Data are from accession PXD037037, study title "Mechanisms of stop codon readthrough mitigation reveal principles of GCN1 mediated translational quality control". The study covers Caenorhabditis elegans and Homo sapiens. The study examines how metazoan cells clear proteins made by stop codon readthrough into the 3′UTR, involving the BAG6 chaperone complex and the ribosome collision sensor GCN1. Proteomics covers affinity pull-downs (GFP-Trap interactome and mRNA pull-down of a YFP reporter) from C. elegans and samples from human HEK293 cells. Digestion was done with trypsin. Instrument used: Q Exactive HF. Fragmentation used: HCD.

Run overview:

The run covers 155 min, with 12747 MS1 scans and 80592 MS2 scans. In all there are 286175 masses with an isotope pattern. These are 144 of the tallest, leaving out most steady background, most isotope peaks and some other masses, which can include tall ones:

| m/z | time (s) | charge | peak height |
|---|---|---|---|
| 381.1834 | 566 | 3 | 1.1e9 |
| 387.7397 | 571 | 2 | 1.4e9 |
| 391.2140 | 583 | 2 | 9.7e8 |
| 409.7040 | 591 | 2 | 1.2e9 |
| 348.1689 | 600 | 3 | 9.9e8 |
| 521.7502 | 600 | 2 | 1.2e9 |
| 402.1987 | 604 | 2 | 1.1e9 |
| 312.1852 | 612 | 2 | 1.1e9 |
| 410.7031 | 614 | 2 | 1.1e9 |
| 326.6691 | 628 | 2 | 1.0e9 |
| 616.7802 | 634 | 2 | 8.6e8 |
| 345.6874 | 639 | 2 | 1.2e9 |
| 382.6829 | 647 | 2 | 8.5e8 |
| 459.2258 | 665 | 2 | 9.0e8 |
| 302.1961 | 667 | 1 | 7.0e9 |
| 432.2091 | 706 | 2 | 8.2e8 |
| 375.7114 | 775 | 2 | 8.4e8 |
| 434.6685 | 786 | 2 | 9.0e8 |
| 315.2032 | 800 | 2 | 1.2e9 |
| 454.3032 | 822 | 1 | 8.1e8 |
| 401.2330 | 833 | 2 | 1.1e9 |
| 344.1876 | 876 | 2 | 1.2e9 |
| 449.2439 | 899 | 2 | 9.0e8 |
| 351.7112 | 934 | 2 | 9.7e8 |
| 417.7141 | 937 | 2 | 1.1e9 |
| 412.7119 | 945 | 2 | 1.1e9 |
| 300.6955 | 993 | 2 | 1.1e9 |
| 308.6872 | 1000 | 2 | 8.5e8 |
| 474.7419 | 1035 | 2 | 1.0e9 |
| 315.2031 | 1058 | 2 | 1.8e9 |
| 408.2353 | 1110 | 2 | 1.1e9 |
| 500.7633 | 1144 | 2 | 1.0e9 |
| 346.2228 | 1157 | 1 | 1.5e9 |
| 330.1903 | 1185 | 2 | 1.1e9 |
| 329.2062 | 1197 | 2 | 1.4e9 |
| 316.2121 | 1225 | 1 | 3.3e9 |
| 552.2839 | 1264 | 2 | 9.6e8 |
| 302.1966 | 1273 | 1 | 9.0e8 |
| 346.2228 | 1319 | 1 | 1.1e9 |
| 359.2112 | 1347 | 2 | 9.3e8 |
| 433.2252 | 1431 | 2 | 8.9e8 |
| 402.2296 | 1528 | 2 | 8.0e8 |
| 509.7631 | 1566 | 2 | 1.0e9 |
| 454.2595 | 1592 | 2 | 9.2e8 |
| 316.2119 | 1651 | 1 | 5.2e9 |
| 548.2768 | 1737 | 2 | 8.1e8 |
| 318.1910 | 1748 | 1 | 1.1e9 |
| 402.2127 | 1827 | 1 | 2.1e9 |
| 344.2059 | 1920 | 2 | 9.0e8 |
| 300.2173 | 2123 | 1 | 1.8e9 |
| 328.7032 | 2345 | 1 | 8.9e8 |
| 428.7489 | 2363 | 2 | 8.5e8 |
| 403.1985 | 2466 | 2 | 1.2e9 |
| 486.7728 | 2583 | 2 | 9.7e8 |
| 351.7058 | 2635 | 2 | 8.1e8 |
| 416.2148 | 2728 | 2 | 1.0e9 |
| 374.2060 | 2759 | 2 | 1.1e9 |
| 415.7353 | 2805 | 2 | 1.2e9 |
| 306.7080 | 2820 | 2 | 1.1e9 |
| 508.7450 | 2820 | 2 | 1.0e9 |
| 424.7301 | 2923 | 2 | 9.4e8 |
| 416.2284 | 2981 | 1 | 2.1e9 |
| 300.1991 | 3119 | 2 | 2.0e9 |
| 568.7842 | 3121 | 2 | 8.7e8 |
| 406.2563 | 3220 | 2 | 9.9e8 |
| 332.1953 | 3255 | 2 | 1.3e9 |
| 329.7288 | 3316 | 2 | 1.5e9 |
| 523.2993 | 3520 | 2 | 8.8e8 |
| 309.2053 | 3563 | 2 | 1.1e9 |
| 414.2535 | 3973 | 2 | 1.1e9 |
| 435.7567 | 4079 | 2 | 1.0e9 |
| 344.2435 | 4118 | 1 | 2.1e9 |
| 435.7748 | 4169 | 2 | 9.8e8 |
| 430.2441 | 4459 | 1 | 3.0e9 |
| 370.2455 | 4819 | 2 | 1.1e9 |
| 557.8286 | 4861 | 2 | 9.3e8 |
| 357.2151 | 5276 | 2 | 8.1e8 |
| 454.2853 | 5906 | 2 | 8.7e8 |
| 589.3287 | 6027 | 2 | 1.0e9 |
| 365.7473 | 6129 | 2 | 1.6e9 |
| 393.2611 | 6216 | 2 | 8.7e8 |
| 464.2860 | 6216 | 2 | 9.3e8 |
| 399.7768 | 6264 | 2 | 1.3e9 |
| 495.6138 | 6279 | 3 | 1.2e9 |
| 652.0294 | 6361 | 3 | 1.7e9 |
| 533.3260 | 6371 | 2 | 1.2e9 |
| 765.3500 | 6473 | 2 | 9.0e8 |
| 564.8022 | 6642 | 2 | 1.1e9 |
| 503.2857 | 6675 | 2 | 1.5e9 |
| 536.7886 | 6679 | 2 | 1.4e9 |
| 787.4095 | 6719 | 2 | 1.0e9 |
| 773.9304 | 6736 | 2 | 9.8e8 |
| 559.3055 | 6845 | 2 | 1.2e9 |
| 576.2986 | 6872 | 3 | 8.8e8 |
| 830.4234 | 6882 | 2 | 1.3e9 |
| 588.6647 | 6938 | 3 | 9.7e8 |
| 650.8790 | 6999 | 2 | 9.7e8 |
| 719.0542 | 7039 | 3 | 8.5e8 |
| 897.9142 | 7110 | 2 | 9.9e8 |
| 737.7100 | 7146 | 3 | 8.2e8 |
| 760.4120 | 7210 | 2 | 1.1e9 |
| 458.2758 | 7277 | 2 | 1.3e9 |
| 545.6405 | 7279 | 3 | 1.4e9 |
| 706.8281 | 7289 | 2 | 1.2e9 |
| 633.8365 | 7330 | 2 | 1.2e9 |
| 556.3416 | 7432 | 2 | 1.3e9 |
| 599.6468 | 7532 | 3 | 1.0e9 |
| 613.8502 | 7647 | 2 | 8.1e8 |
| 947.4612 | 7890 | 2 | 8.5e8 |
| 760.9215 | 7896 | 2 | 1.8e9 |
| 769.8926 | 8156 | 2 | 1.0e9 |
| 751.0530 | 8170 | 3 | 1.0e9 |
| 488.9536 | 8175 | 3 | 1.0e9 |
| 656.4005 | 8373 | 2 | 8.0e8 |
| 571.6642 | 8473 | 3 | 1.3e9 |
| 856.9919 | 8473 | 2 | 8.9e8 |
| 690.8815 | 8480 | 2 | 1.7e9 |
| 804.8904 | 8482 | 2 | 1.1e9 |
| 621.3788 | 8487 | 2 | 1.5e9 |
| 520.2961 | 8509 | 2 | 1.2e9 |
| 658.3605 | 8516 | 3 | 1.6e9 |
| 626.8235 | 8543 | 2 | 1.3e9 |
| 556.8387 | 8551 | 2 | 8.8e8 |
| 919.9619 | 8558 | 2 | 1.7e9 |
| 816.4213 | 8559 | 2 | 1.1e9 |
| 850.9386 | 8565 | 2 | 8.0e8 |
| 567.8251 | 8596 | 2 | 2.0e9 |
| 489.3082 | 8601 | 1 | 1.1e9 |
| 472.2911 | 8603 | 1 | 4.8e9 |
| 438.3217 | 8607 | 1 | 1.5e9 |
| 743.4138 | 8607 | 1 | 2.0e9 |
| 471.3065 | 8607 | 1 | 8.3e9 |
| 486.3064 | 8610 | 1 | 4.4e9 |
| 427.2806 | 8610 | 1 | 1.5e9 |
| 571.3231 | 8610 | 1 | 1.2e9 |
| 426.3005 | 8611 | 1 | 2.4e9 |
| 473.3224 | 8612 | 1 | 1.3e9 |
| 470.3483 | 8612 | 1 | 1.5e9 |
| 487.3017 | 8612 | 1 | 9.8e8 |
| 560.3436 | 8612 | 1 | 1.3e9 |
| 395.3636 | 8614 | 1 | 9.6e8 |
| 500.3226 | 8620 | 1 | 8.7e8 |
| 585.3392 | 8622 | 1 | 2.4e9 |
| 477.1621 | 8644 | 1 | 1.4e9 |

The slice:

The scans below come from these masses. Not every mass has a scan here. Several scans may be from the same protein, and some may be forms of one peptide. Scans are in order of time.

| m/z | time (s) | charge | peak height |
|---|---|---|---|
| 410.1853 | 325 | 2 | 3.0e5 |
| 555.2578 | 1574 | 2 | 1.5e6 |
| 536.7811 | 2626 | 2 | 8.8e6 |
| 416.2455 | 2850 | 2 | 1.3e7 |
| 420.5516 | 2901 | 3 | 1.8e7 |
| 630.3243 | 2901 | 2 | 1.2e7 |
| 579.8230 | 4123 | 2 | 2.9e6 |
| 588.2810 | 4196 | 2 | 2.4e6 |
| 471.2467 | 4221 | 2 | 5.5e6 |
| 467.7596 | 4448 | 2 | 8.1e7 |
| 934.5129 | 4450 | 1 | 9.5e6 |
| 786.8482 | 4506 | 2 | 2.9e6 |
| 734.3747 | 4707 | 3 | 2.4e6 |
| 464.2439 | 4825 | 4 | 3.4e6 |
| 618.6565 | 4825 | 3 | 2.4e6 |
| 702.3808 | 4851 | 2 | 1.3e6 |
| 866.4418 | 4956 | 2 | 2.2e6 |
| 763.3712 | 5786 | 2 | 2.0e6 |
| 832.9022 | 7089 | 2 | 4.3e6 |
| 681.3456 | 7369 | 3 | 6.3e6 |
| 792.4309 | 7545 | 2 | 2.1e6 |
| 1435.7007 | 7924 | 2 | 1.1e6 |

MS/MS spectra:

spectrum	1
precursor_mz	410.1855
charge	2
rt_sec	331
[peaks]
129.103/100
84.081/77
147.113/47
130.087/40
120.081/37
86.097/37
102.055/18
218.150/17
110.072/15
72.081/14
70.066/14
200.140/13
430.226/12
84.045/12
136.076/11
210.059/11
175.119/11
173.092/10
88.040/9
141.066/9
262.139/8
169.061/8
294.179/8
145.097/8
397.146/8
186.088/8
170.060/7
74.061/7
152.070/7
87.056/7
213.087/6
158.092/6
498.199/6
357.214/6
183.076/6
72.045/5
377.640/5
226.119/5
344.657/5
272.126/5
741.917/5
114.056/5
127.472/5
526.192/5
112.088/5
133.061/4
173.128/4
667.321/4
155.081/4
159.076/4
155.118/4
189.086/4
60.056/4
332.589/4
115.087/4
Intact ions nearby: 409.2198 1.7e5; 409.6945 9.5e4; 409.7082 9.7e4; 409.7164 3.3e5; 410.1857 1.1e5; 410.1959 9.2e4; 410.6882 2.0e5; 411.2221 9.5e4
Interpretation: no peptide assigned

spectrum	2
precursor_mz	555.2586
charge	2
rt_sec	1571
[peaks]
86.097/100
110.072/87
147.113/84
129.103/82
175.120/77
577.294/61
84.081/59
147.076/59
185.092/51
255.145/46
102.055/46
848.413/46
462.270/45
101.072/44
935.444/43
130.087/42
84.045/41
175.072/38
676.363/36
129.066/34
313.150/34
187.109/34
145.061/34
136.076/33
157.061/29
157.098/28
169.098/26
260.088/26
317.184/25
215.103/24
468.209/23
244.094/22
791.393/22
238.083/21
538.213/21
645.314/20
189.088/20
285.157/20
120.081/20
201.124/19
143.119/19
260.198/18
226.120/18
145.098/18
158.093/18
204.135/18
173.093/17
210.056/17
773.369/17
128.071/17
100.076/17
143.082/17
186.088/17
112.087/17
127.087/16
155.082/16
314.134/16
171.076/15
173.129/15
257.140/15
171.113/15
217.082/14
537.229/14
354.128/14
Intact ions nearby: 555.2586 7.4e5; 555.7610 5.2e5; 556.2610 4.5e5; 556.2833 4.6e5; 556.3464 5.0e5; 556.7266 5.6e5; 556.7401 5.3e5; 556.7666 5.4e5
Interpretation: SSSGDVDSSIR
Confidence: firm, 99%
Protein: Expressed conserved protein (spsp-1, Q19138)
Marked peaks:
- y1, 175.120
- y4, 462.270
- y5, 577.294
- y6, 676.363
- y7, 791.393
- y8, 848.413
- y9, 935.444
- b2, 175.072
- y1-NH3, 158.093
- b2-H2O, 157.061
- b3-H2O, 244.094
- a2, 147.076
- int. SGD, 260.088
- Imm-L/I, 86.097
- Imm-R-NH3, 112.087

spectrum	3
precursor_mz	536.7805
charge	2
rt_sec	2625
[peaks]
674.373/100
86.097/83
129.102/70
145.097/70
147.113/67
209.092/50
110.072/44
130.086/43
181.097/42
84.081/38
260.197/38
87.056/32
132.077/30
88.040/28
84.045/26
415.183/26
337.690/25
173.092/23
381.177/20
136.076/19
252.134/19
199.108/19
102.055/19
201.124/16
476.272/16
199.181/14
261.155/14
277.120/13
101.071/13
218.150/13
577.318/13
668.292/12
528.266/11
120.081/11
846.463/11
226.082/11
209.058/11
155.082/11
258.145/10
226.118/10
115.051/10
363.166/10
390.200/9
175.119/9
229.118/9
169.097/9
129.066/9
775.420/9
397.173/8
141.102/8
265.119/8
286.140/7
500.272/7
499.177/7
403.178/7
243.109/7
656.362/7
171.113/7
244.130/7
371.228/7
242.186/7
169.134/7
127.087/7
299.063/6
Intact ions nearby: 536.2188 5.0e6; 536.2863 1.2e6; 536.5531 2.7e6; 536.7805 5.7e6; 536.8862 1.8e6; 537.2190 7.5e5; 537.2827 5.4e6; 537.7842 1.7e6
Interpretation: EPATPTSELK
Confidence: firm, 99%
Protein: Small-subunit processome Utp12 domain-containing protein (CELE_T10B5.3, O76407)
Marked peaks:
- y1, 147.113
- y2, 260.197
- y4, 476.272
- y5, 577.318
- y6, 674.373
- y6^2, 337.690
- y7, 775.420
- y8, 846.463
- y1-H2O, 129.102
- y1-NH3, 130.086
- y2-H2O, 242.186
- y3-H2O, 371.228
- y6-H2O, 656.362
- b2-H2O, 209.092
- b4-H2O, 381.177
- a1, 102.055
- a2, 199.108
- precursor-NH3^2, 528.266
- int. PA-CO, 141.102
- int. AT-CO, 145.097
- int. AT-H2O, 155.082
- int. PA, 169.097
- int. AT, 173.092
- int. PTS, 286.140
- int. PTSE, 415.183
- Imm-E-H2O, 84.045
- Imm-K-NH3, 84.081
- Imm-L/I, 86.097

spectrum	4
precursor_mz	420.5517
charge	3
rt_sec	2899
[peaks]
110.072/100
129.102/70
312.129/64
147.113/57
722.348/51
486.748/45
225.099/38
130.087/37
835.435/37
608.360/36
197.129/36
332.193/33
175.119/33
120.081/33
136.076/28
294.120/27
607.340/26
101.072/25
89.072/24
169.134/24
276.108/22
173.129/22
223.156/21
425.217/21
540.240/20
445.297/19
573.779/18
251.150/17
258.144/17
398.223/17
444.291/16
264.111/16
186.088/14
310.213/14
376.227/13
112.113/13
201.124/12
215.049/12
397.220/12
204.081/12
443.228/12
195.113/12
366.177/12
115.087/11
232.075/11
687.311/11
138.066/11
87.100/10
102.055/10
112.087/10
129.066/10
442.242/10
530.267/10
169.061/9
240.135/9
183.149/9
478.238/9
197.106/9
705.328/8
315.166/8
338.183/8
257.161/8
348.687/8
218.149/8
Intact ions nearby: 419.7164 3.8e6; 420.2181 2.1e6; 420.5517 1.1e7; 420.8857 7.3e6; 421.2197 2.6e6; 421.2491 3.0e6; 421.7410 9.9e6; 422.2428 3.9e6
Interpretation: LSSHIDFQGQK
Confidence: firm, 99%
Protein: Signal peptidase complex subunit 1 (spcs-1, O44953)
Marked peaks:
- y1, 147.113
- y3, 332.193
- y6, 722.348
- y7, 835.435
- y8^2, 486.748
- y9^2, 530.267
- y10^2, 573.779
- b2, 201.124
- b4, 425.217
- y1-H2O, 129.102
- y1-NH3, 130.087
- y2-H2O, 257.161
- y2-NH3, 258.144
- y3-NH3, 315.166
- y4-H2O, 442.242
- y4-NH3, 443.228
- y6-NH3, 705.328
- y8-NH3^2, 478.238
- a2, 173.129
- a4, 397.220
- int. SSH-H2O, 294.120
- int. SSH, 312.129
- int. SHI, 338.183
- int. HID, 366.177
- Imm-Q, 101.072
- Imm-H, 110.072
- Imm-F, 120.081

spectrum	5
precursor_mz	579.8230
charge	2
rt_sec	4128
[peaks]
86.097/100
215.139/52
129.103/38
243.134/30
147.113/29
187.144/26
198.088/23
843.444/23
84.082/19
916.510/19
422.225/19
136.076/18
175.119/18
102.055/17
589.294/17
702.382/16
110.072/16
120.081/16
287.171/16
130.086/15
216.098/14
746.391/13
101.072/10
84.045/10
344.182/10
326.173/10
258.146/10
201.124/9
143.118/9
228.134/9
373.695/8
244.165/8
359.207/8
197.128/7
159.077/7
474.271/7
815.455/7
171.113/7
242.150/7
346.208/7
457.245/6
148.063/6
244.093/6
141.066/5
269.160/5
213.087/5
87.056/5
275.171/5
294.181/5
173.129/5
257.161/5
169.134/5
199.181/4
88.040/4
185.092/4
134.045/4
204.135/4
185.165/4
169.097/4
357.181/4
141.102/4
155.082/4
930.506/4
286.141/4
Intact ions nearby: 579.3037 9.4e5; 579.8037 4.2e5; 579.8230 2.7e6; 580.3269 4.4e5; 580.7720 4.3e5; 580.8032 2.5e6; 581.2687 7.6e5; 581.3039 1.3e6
Interpretation: IETLIDQAQK
Confidence: firm, 99%
Protein: Protein MAK10 homolog (natc-1, O17003)
Marked peaks:
- y1, 147.113
- y2, 275.171
- y3, 346.208
- y4, 474.271
- y5, 589.294
- y6, 702.382
- y7, 815.455
- y8, 916.510
- b2, 243.134
- b3, 344.182
- y1-H2O, 129.103
- y1-NH3, 130.086
- y2-H2O, 257.161
- y2-NH3, 258.146
- y4-NH3, 457.245
- b3-H2O, 326.173
- a2, 215.139
- int. DQ-CO, 216.098
- int. DQ, 244.093
- Imm-E-H2O, 84.045
- Imm-K-NH3, 84.082
- Imm-L/I, 86.097
- Imm-D, 88.040
- Imm-Q, 101.072
- Imm-E, 102.055

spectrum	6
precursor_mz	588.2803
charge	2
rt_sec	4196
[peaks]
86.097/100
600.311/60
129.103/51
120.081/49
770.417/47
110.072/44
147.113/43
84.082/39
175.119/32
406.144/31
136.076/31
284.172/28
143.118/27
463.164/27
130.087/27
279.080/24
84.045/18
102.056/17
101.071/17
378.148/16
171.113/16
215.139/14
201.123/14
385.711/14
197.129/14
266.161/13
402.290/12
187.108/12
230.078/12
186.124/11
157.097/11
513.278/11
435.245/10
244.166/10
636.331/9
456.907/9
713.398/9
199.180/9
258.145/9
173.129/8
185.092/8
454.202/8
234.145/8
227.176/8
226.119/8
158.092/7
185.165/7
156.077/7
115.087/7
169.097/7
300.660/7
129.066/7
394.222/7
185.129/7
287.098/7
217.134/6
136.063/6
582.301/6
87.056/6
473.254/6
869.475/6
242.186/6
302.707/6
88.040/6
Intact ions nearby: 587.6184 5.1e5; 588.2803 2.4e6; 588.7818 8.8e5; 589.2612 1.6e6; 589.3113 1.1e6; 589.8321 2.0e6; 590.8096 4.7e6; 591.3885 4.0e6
Interpretation: C[Pyro-carbamidomethyl]YVGISTQHK
Confidence: fair, 75%
Protein: ET module (gfi-1, Q94246), if the peptide is right
Marked peaks:
- y1, 147.113
- y2, 284.172
- y4, 513.278
- y5, 600.311
- y5^2, 300.660
- y6, 713.398
- y7, 770.417
- y7^2, 385.711
- y8^2, 435.245
- b3, 406.144
- b4, 463.164
- y1-H2O, 129.103
- y1-NH3, 130.087
- y2-H2O, 266.161
- y3-H2O, 394.222
- y5-H2O, 582.301
- a2, 279.080
- a3, 378.148
- int. GI-CO, 143.118
- int. VG, 157.097
- int. GI, 171.113
- int. IS-CO, 173.129
- int. IS, 201.123
- int. GIS, 258.145
- int. STQH, 454.202
- Imm-Q-NH3, 84.045
- Imm-K-NH3, 84.082
- Imm-L/I, 86.097
- Imm-Q, 101.071
- Imm-H, 110.072
- Imm-Y, 136.076

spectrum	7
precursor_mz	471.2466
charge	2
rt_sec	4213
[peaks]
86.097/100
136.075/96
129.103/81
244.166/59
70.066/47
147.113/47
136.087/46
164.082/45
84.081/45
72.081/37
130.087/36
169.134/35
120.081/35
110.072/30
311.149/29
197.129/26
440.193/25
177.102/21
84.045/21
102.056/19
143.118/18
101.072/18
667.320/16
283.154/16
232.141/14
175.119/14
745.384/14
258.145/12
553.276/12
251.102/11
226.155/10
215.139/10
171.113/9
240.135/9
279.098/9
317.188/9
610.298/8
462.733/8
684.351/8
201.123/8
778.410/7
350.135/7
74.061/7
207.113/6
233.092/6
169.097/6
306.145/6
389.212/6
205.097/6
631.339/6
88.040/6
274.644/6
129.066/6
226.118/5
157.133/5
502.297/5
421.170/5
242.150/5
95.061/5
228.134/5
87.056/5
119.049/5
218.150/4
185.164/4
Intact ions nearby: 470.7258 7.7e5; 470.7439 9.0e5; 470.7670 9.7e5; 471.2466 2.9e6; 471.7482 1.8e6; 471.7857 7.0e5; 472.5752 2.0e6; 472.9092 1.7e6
Interpretation: [Delta:H(2)C(2)]-HFELGGQK
Confidence: good, 85%
Protein: Large ribosomal subunit protein eL42 (rpl-36A, P48166)
Marked peaks:
- y1, 147.113
- y4, 389.212
- y5, 502.297
- y6, 631.339
- y7, 778.410
- b1, 164.082
- b2, 311.149
- b3, 440.193
- b4, 553.276
- b5, 610.298
- b6, 667.320
- y1-H2O, 129.103
- y1-NH3, 130.087
- y2-NH3, 258.145
- a1, 136.087
- a2, 283.154
- precursor-NH3^2, 462.733
- int. LGG, 228.134
- Imm-E-H2O, 84.045
- Imm-K-NH3, 84.081
- Imm-L/I, 86.097
- Imm-Q, 101.072
- Imm-E, 102.056
- Imm-H, 110.072
- Imm-F, 120.081

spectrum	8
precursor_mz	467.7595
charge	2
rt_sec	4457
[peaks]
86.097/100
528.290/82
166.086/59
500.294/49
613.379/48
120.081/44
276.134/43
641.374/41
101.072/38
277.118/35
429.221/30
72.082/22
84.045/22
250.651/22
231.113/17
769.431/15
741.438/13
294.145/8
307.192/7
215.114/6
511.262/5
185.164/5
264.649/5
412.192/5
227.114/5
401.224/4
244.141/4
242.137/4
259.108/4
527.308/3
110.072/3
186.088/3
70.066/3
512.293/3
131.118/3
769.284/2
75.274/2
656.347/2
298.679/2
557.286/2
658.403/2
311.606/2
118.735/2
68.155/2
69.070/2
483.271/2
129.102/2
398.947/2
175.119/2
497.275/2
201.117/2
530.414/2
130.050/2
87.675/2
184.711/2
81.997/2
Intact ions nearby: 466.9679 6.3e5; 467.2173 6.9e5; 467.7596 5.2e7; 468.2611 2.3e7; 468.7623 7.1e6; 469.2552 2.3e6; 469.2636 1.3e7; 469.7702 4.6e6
Interpretation: SRGQVIQF
Confidence: firm, 98%
Protein: Large ribosomal subunit protein eL42 (rpl-36A, P48166)
Marked peaks:
- y1, 166.086
- y2, 294.145
- b2, 244.141
- b4, 429.221
- b4^2, 215.114
- b5, 528.290
- b5^2, 264.649
- b6, 641.374
- b7, 769.431
- y2-H2O, 276.134
- y2-NH3, 277.118
- b2-NH3, 227.114
- b4-NH3, 412.192
- b5-NH3, 511.262
- a4, 401.224
- a5, 500.294
- a6, 613.379
- a7, 741.438
- int. GQ, 186.088
- Imm-V, 72.082
- Imm-Q-NH3, 84.045
- Imm-L/I, 86.097
- Imm-Q, 101.072
- Imm-F, 120.081

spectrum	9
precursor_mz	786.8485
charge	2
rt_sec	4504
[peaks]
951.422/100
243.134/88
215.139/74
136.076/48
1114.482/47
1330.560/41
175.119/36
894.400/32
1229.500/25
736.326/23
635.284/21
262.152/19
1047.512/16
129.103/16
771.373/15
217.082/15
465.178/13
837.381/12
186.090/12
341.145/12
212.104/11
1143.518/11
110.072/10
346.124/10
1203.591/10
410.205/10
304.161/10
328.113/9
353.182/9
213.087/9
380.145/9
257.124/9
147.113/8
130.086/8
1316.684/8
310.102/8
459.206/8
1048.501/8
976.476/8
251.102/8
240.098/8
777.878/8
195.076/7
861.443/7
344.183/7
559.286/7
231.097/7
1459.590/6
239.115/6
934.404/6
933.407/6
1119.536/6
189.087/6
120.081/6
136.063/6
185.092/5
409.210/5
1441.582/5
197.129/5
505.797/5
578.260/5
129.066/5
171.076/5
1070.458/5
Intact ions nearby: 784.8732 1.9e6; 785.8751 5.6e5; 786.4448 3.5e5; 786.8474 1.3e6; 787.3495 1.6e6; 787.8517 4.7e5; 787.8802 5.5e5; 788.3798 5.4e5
Interpretation: not identified

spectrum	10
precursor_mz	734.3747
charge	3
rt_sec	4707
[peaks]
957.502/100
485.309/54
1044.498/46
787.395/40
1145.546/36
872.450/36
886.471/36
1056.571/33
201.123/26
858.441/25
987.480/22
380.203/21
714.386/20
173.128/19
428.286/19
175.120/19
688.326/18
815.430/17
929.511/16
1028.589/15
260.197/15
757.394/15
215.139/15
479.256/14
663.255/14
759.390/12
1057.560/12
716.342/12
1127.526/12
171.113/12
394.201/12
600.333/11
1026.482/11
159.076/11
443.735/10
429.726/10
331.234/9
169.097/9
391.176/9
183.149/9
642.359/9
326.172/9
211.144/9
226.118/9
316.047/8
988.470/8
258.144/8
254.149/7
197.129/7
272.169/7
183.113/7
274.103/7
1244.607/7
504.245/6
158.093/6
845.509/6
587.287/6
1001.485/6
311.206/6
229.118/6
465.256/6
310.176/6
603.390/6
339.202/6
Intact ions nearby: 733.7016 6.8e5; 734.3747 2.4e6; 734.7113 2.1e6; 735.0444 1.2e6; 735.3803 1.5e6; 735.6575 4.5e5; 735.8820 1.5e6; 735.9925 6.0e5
Interpretation: VTDSREVVAVTGDGTNDGPALK
Confidence: firm, 99%
Protein: Calcium-transporting ATPase (mca-3, O76832)
Marked peaks:
- y2, 260.197
- y3, 331.234
- y4, 428.286
- y5, 485.309
- y6, 600.333
- y7, 714.386
- y8, 815.430
- y9, 872.450
- y10, 987.480
- y11, 1044.498
- y12, 1145.546
- y13, 1244.607
- y16^2, 757.394
- b2, 201.123
- b6, 688.326
- b7, 787.395
- b7^2, 394.201
- b8, 886.471
- b8^2, 443.735
- b9, 957.502
- b9^2, 479.256
- b10, 1056.571
- y11-H2O, 1026.482
- y12-H2O, 1127.526
- b2-H2O, 183.113
- a2, 173.128
- a9, 929.511
- int. TG, 159.076
- int. PA, 169.097
- int. VA, 171.113
- int. GPA, 226.118
- int. EV, 229.118
- int. VTG, 258.144
- int. TGD, 274.103
- int. GPAL, 339.202

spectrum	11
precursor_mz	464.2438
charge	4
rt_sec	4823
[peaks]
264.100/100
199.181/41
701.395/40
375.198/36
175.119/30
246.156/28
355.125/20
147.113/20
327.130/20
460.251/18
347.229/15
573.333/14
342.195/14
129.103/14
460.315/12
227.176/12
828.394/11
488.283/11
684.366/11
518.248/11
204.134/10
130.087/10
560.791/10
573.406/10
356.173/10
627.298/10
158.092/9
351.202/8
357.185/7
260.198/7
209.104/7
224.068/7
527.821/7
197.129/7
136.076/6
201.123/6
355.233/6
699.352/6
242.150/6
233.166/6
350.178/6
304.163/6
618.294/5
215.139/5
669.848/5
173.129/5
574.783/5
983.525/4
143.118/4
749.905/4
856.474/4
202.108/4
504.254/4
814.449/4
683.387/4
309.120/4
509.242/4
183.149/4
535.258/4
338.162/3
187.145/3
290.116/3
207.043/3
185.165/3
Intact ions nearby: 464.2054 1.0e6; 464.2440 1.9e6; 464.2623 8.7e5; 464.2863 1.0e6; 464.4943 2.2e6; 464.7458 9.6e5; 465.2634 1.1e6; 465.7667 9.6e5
Interpretation: FAHGEEELRPSLIEAR
Confidence: firm, 99%
Protein: CCCH-type zinc finger protein oma-2 (oma-2, Q23359)
Marked peaks:
- y1, 175.119
- y2, 246.156
- y3, 375.198
- y4, 488.283
- y9^2, 527.821
- y13^2, 749.905
- b3, 356.173
- b9^2, 535.258
- b11^2, 627.298
- y1-NH3, 158.092
- y3-H2O, 357.185
- b3-H2O, 338.162
- b10-H2O^2, 574.783
- b11-H2O^2, 618.294
Another precursor seems to contribute: LIQLGVER (2+), giving b2 227.176, y2 304.163, b3 355.233, y4 460.251, y5 573.333, y6 701.395

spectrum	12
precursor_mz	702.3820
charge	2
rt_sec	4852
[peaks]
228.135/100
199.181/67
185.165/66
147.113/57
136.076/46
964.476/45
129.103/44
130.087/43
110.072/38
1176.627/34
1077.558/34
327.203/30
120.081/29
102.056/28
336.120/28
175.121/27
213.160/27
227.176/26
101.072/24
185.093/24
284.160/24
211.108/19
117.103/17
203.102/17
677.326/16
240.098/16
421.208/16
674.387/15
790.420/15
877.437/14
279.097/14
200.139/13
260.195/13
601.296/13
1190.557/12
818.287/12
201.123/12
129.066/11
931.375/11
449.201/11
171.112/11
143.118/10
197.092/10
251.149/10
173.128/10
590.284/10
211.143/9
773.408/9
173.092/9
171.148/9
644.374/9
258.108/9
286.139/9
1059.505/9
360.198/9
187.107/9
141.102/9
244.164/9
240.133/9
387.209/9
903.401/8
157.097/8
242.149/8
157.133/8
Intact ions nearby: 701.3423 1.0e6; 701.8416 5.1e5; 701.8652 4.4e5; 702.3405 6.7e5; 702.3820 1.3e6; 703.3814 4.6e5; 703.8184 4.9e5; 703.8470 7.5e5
Interpretation: VQVLSSLSTEQGR
Confidence: firm, 99%
Protein: 26S proteasome non-ATPase regulatory subunit 4 (rpn-10, O61742)
Marked peaks:
- y1, 175.121
- y3, 360.198
- y5, 590.284
- y6, 677.326
- y7, 790.420
- y8, 877.437
- y9, 964.476
- y10, 1077.558
- y11, 1176.627
- b2, 228.135
- b3, 327.203
- b2-NH3, 211.108
- a2, 200.139
- Imm-Q, 101.072
- Imm-E, 102.056

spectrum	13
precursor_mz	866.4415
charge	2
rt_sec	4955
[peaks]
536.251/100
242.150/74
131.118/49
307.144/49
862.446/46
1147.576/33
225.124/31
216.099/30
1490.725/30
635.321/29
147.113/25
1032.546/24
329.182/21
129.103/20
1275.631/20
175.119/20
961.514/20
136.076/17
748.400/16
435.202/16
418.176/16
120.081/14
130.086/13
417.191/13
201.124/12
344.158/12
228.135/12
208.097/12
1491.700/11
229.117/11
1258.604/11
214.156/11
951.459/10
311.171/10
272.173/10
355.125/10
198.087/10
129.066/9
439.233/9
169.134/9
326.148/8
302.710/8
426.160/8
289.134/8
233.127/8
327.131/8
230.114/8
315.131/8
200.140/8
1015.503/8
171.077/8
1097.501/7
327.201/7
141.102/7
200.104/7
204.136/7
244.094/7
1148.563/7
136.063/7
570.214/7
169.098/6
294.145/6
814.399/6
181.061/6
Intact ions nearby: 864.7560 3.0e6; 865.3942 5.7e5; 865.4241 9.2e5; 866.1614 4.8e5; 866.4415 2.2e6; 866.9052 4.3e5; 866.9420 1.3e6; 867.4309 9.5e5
Interpretation: LQSQQDAVNLVTQC[Carbamidomethyl]K
Confidence: firm, 99%
Protein: 26S proteasome non-ATPase regulatory subunit 4 (rpn-10, O61742)
Marked peaks:
- y1, 147.113
- y2, 307.144
- y3, 435.202
- y4, 536.251
- y5, 635.321
- y6, 748.400
- y7, 862.446
- y8, 961.514
- y9, 1032.546
- y10, 1147.576
- y11, 1275.631
- y13, 1490.725
- b2, 242.150
- b3, 329.182
- y1-H2O, 129.103
- y1-NH3, 130.086
- y2-H2O, 289.134
- y3-H2O, 417.191
- y3-NH3, 418.176
- y11-NH3, 1258.604
- b2-NH3, 225.124
- b3-H2O, 311.171
- b4-H2O, 439.233
- a2, 214.156
- int. QS-H2O, 198.087
- int. NL-CO, 200.140
- int. VT, 201.124
- int. QS, 216.099
- int. NL, 228.135
- int. TQ, 230.114
- int. QD, 244.094
- int. QDA, 315.131
- int. QSQ-H2O, 326.148
- int. VNL, 327.201
- int. QSQ, 344.158

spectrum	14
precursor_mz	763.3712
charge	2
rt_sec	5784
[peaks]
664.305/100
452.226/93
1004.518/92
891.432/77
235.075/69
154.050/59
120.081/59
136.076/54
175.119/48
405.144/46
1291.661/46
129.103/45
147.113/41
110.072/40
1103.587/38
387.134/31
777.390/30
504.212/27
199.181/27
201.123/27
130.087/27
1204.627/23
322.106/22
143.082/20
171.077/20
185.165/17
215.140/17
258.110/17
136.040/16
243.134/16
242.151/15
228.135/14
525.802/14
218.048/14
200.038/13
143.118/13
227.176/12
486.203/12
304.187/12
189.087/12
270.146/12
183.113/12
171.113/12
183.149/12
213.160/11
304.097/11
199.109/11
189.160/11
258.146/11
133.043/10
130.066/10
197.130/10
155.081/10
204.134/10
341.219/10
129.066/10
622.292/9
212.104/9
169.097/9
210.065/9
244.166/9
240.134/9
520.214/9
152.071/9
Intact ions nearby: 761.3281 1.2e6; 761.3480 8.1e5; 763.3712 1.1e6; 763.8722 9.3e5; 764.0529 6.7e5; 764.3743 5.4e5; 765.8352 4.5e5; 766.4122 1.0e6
Interpretation: SM[Oxidation]STVINLPDGGYR
Confidence: firm, 99%
Protein: Calcium-transporting ATPase (mca-3, O76832)
Marked peaks:
- y1, 175.119
- y4, 452.226
- y6, 664.305
- y7, 777.390
- y8, 891.432
- y9, 1004.518
- y10, 1103.587
- y11, 1204.627
- y12, 1291.661
- b2, 235.075
- b3, 322.106
- b2-CH4SO, 171.077
- b3-CH4SO, 258.110
- b3-H2O, 304.097
- b4-H2O, 405.144
- b5-H2O, 504.212
- int. TV-H2O, 183.113
- int. VI-CO, 185.165
- int. ST, 189.087
- int. TV, 201.123
- int. VI, 213.160
- int. IN, 228.135
- int. INL, 341.219
- Imm-Y, 136.076

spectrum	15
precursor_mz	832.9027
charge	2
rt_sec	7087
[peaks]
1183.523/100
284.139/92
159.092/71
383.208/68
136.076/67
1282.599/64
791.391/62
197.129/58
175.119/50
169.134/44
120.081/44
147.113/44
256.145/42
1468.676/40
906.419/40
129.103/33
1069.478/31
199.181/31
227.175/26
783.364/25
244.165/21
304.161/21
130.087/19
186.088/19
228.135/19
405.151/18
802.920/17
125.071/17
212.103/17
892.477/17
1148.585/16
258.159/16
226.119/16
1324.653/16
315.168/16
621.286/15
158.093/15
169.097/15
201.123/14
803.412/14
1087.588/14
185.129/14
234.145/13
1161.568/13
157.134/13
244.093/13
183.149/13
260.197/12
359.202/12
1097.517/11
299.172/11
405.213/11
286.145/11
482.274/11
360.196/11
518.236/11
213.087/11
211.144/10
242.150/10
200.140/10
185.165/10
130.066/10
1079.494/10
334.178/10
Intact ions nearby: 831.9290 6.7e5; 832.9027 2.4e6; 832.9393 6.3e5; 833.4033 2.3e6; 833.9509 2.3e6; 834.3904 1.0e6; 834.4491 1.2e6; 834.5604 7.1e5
Interpretation: VPWVNYDGLTSEER
Confidence: firm, 99%
Protein: 60S ribosomal protein L23 (CELE_F45E12.5, H2KZ52)
Marked peaks:
- y1, 175.119
- y2, 304.161
- y5, 621.286
- y7, 791.391
- y8, 906.419
- y9, 1069.478
- y10, 1183.523
- y11, 1282.599
- y12, 1468.676
- y13^2, 783.364
- b2, 197.129
- b3, 383.208
- b4, 482.274
- y1-NH3, 158.093
- a2, 169.134
- int. PW-CO, 256.145
- int. PW, 284.139
- Imm-Y, 136.076
- Imm-W, 159.092

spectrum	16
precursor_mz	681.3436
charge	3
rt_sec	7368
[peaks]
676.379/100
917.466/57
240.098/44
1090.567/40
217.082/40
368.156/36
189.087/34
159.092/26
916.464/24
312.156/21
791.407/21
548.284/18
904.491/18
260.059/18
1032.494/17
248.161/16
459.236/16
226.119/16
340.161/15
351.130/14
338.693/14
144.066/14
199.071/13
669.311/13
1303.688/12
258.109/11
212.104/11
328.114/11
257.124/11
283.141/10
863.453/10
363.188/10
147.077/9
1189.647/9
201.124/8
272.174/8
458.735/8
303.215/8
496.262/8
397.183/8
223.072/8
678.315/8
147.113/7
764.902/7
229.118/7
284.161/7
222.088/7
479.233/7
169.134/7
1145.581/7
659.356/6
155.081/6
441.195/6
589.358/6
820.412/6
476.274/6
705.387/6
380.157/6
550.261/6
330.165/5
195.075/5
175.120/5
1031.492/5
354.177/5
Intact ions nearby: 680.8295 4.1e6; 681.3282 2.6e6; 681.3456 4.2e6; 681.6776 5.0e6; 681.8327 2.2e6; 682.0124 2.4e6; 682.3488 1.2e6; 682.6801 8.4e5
Interpretation: EQQAGPQNVWIDPFERK
Confidence: firm, 99%
Protein: Small integral membrane protein 26 (CELE_T09A5.15, Q7YTK7)
Marked peaks:
- y1, 147.113
- y2, 303.215
- y5, 676.379
- y5^2, 338.693
- y6, 791.407
- y7, 904.491
- y8, 1090.567
- y9, 1189.647
- y10, 1303.688
- y12^2, 764.902
- b2, 258.109
- y5-NH3, 659.356
- y14-NH3^2, 820.412
- b2-H2O, 240.098
- b3-H2O, 368.156
- int. AGP, 226.119
- int. QAG, 257.124
- int. GPQ, 283.141
- int. PQN, 340.161
- int. QAGP, 354.177
- int. GPQN, 397.183
- Imm-W, 159.092
Another precursor seems to contribute: DTLDPDDLLDTK (2+), giving b2 217.082, y2 248.161, b3 330.165, y3 363.188, y4 476.274, y5 589.358, y8 916.464, y9 1031.492

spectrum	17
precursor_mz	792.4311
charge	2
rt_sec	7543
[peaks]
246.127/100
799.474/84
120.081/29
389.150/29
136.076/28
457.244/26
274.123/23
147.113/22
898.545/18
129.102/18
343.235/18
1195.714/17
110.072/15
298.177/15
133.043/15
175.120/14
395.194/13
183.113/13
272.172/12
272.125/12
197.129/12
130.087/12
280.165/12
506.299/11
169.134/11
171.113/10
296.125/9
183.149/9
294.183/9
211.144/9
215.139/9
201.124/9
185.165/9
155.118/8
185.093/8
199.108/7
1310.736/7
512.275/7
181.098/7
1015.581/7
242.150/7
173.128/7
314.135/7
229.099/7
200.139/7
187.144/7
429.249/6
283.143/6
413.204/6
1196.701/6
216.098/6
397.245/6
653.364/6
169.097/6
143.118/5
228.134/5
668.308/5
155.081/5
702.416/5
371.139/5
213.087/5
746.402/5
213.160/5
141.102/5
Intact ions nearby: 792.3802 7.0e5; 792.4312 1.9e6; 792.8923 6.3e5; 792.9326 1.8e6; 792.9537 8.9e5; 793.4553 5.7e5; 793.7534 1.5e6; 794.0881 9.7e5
Interpretation: C[Carbamidomethyl]IDPTVVPPVYPVK
Confidence: firm, 99%
Protein: ET module (gfi-1, Q94246)
Marked peaks:
- y1, 147.113
- y3, 343.235
- y4, 506.299
- y6, 702.416
- y7, 799.474
- y8, 898.545
- y11, 1195.714
- y12, 1310.736
- b2, 274.123
- b3, 389.150
- y1-H2O, 129.102
- y1-NH3, 130.087
- b3-H2O, 371.139
- b6-H2O, 668.308
- a1, 133.043
- a2, 246.127
- int. VP-CO, 169.134
- int. PT-CO, 171.113
- int. TV-CO, 173.128
- int. PT-H2O, 181.098
- int. TV-H2O, 183.113
- int. DP-CO, 185.093
- int. VP, 197.129
- int. PT, 199.108
- int. TV, 201.124
- int. DP, 213.087
- int. PTV-H2O, 280.165
- int. VPP, 294.183
- int. DPT-H2O, 296.125
- int. PTV, 298.177
- int. DPT, 314.135
- int. PTVV, 397.245
- int. DPTV, 413.204
- int. PPVY, 457.244
- int. PPVYPV, 653.364
- Imm-Y, 136.076

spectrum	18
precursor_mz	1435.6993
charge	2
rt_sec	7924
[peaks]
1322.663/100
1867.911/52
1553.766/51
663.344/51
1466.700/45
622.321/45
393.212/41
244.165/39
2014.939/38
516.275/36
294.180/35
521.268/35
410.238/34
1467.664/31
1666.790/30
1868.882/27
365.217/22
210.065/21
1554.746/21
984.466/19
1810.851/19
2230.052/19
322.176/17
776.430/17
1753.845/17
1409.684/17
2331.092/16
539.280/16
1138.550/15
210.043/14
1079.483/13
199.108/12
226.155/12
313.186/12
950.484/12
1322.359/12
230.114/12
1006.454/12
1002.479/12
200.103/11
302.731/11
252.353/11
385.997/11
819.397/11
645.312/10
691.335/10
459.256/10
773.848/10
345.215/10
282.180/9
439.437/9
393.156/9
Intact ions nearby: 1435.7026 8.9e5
Interpretation: EPLAQTSQFGGSLSGSPSTSSSIFGGGTPK with an M+1 precursor
Confidence: firm, 99%
Protein: Nuclear Pore complex Protein (npp-9, Q86G90)
Marked peaks:
- y2, 244.165
- y3, 345.215
- y5, 459.256
- y6, 516.275
- y7, 663.344
- y8, 776.430
- y10, 950.484
- y14, 1322.663
- y15, 1409.684
- y16, 1466.700
- y17, 1553.766
- y19, 1753.845
- y20, 1810.851
- y21, 1867.911
- y22, 2014.939
- y24, 2230.052
- y25, 2331.092
- b5, 539.280
- b9, 1002.479
- y2-H2O, 226.155
- b3-H2O, 322.176
- b4-H2O, 393.212
- b5-H2O, 521.268
- b6-H2O, 622.321
- b9-H2O, 984.466
- a2, 199.108
- int. AQ, 200.103
- int. QT, 230.114
- int. PLA, 282.180
- int. LAQ, 313.186
- int. PLAQ, 410.238

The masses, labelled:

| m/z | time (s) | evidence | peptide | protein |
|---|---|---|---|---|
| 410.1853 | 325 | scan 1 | unlabelled | - |
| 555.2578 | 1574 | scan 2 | SSSGDVDSSIR | spsp-1 |
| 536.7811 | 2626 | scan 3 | EPATPTSELK | Small-subunit processome Utp12 domain-containing protein (O76407) |
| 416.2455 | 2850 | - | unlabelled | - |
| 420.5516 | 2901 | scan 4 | LSSHIDFQGQK | spcs-1 |
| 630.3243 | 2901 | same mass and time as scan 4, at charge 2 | LSSHIDFQGQK | spcs-1 |
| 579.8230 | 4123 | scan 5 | IETLIDQAQK | natc-1 |
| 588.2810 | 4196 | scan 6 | C[Pyro-carbamidomethyl]YVGISTQHK (uncertain) | gfi-1, if the peptide is right |
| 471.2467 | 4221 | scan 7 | [Delta:H(2)C(2)]-HFELGGQK | rpl-36A |
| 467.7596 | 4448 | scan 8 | SRGQVIQF | rpl-36A |
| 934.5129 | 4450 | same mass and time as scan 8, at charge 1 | SRGQVIQF | rpl-36A |
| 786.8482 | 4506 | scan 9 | unlabelled | - |
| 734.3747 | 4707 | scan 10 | VTDSREVVAVTGDGTNDGPALK | mca-3 |
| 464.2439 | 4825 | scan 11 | FAHGEEELRPSLIEAR | oma-2 |
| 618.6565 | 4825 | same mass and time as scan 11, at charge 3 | FAHGEEELRPSLIEAR | oma-2 |
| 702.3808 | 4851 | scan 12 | VQVLSSLSTEQGR | rpn-10 |
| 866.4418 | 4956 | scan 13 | LQSQQDAVNLVTQC[Carbamidomethyl]K | rpn-10 |
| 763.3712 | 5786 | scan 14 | SM[Oxidation]STVINLPDGGYR | mca-3 |
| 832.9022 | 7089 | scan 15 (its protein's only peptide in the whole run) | VPWVNYDGLTSEER | 60S ribosomal protein L23 (H2KZ52) (rests on one peptide) |
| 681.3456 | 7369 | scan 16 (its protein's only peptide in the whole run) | EQQAGPQNVWIDPFERK | Small integral membrane protein 26 (Q7YTK7) (rests on one peptide) |
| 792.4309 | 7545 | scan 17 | C[Carbamidomethyl]IDPTVVPPVYPVK | gfi-1 |
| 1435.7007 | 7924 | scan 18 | EPLAQTSQFGGSLSGSPSTSSSIFGGGTPK with an M+1 precursor | npp-9 |

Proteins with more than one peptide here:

- Scans 7 and 8: 2 peptides of Large ribosomal subunit protein eL42 (rpl-36A, P48166). These scans cover residues 89-96 and 98-105 of its 105 residues.
- Scans 10 and 14: 2 peptides of Calcium-transporting ATPase (mca-3, O76832). These scans cover residues 541-554 and 753-774 of its 1237 residues.
- Scans 12 and 13: 2 peptides of 26S proteasome non-ATPase regulatory subunit 4 (rpn-10, O61742). These scans cover residues 26-40 and 58-70 of its 346 residues.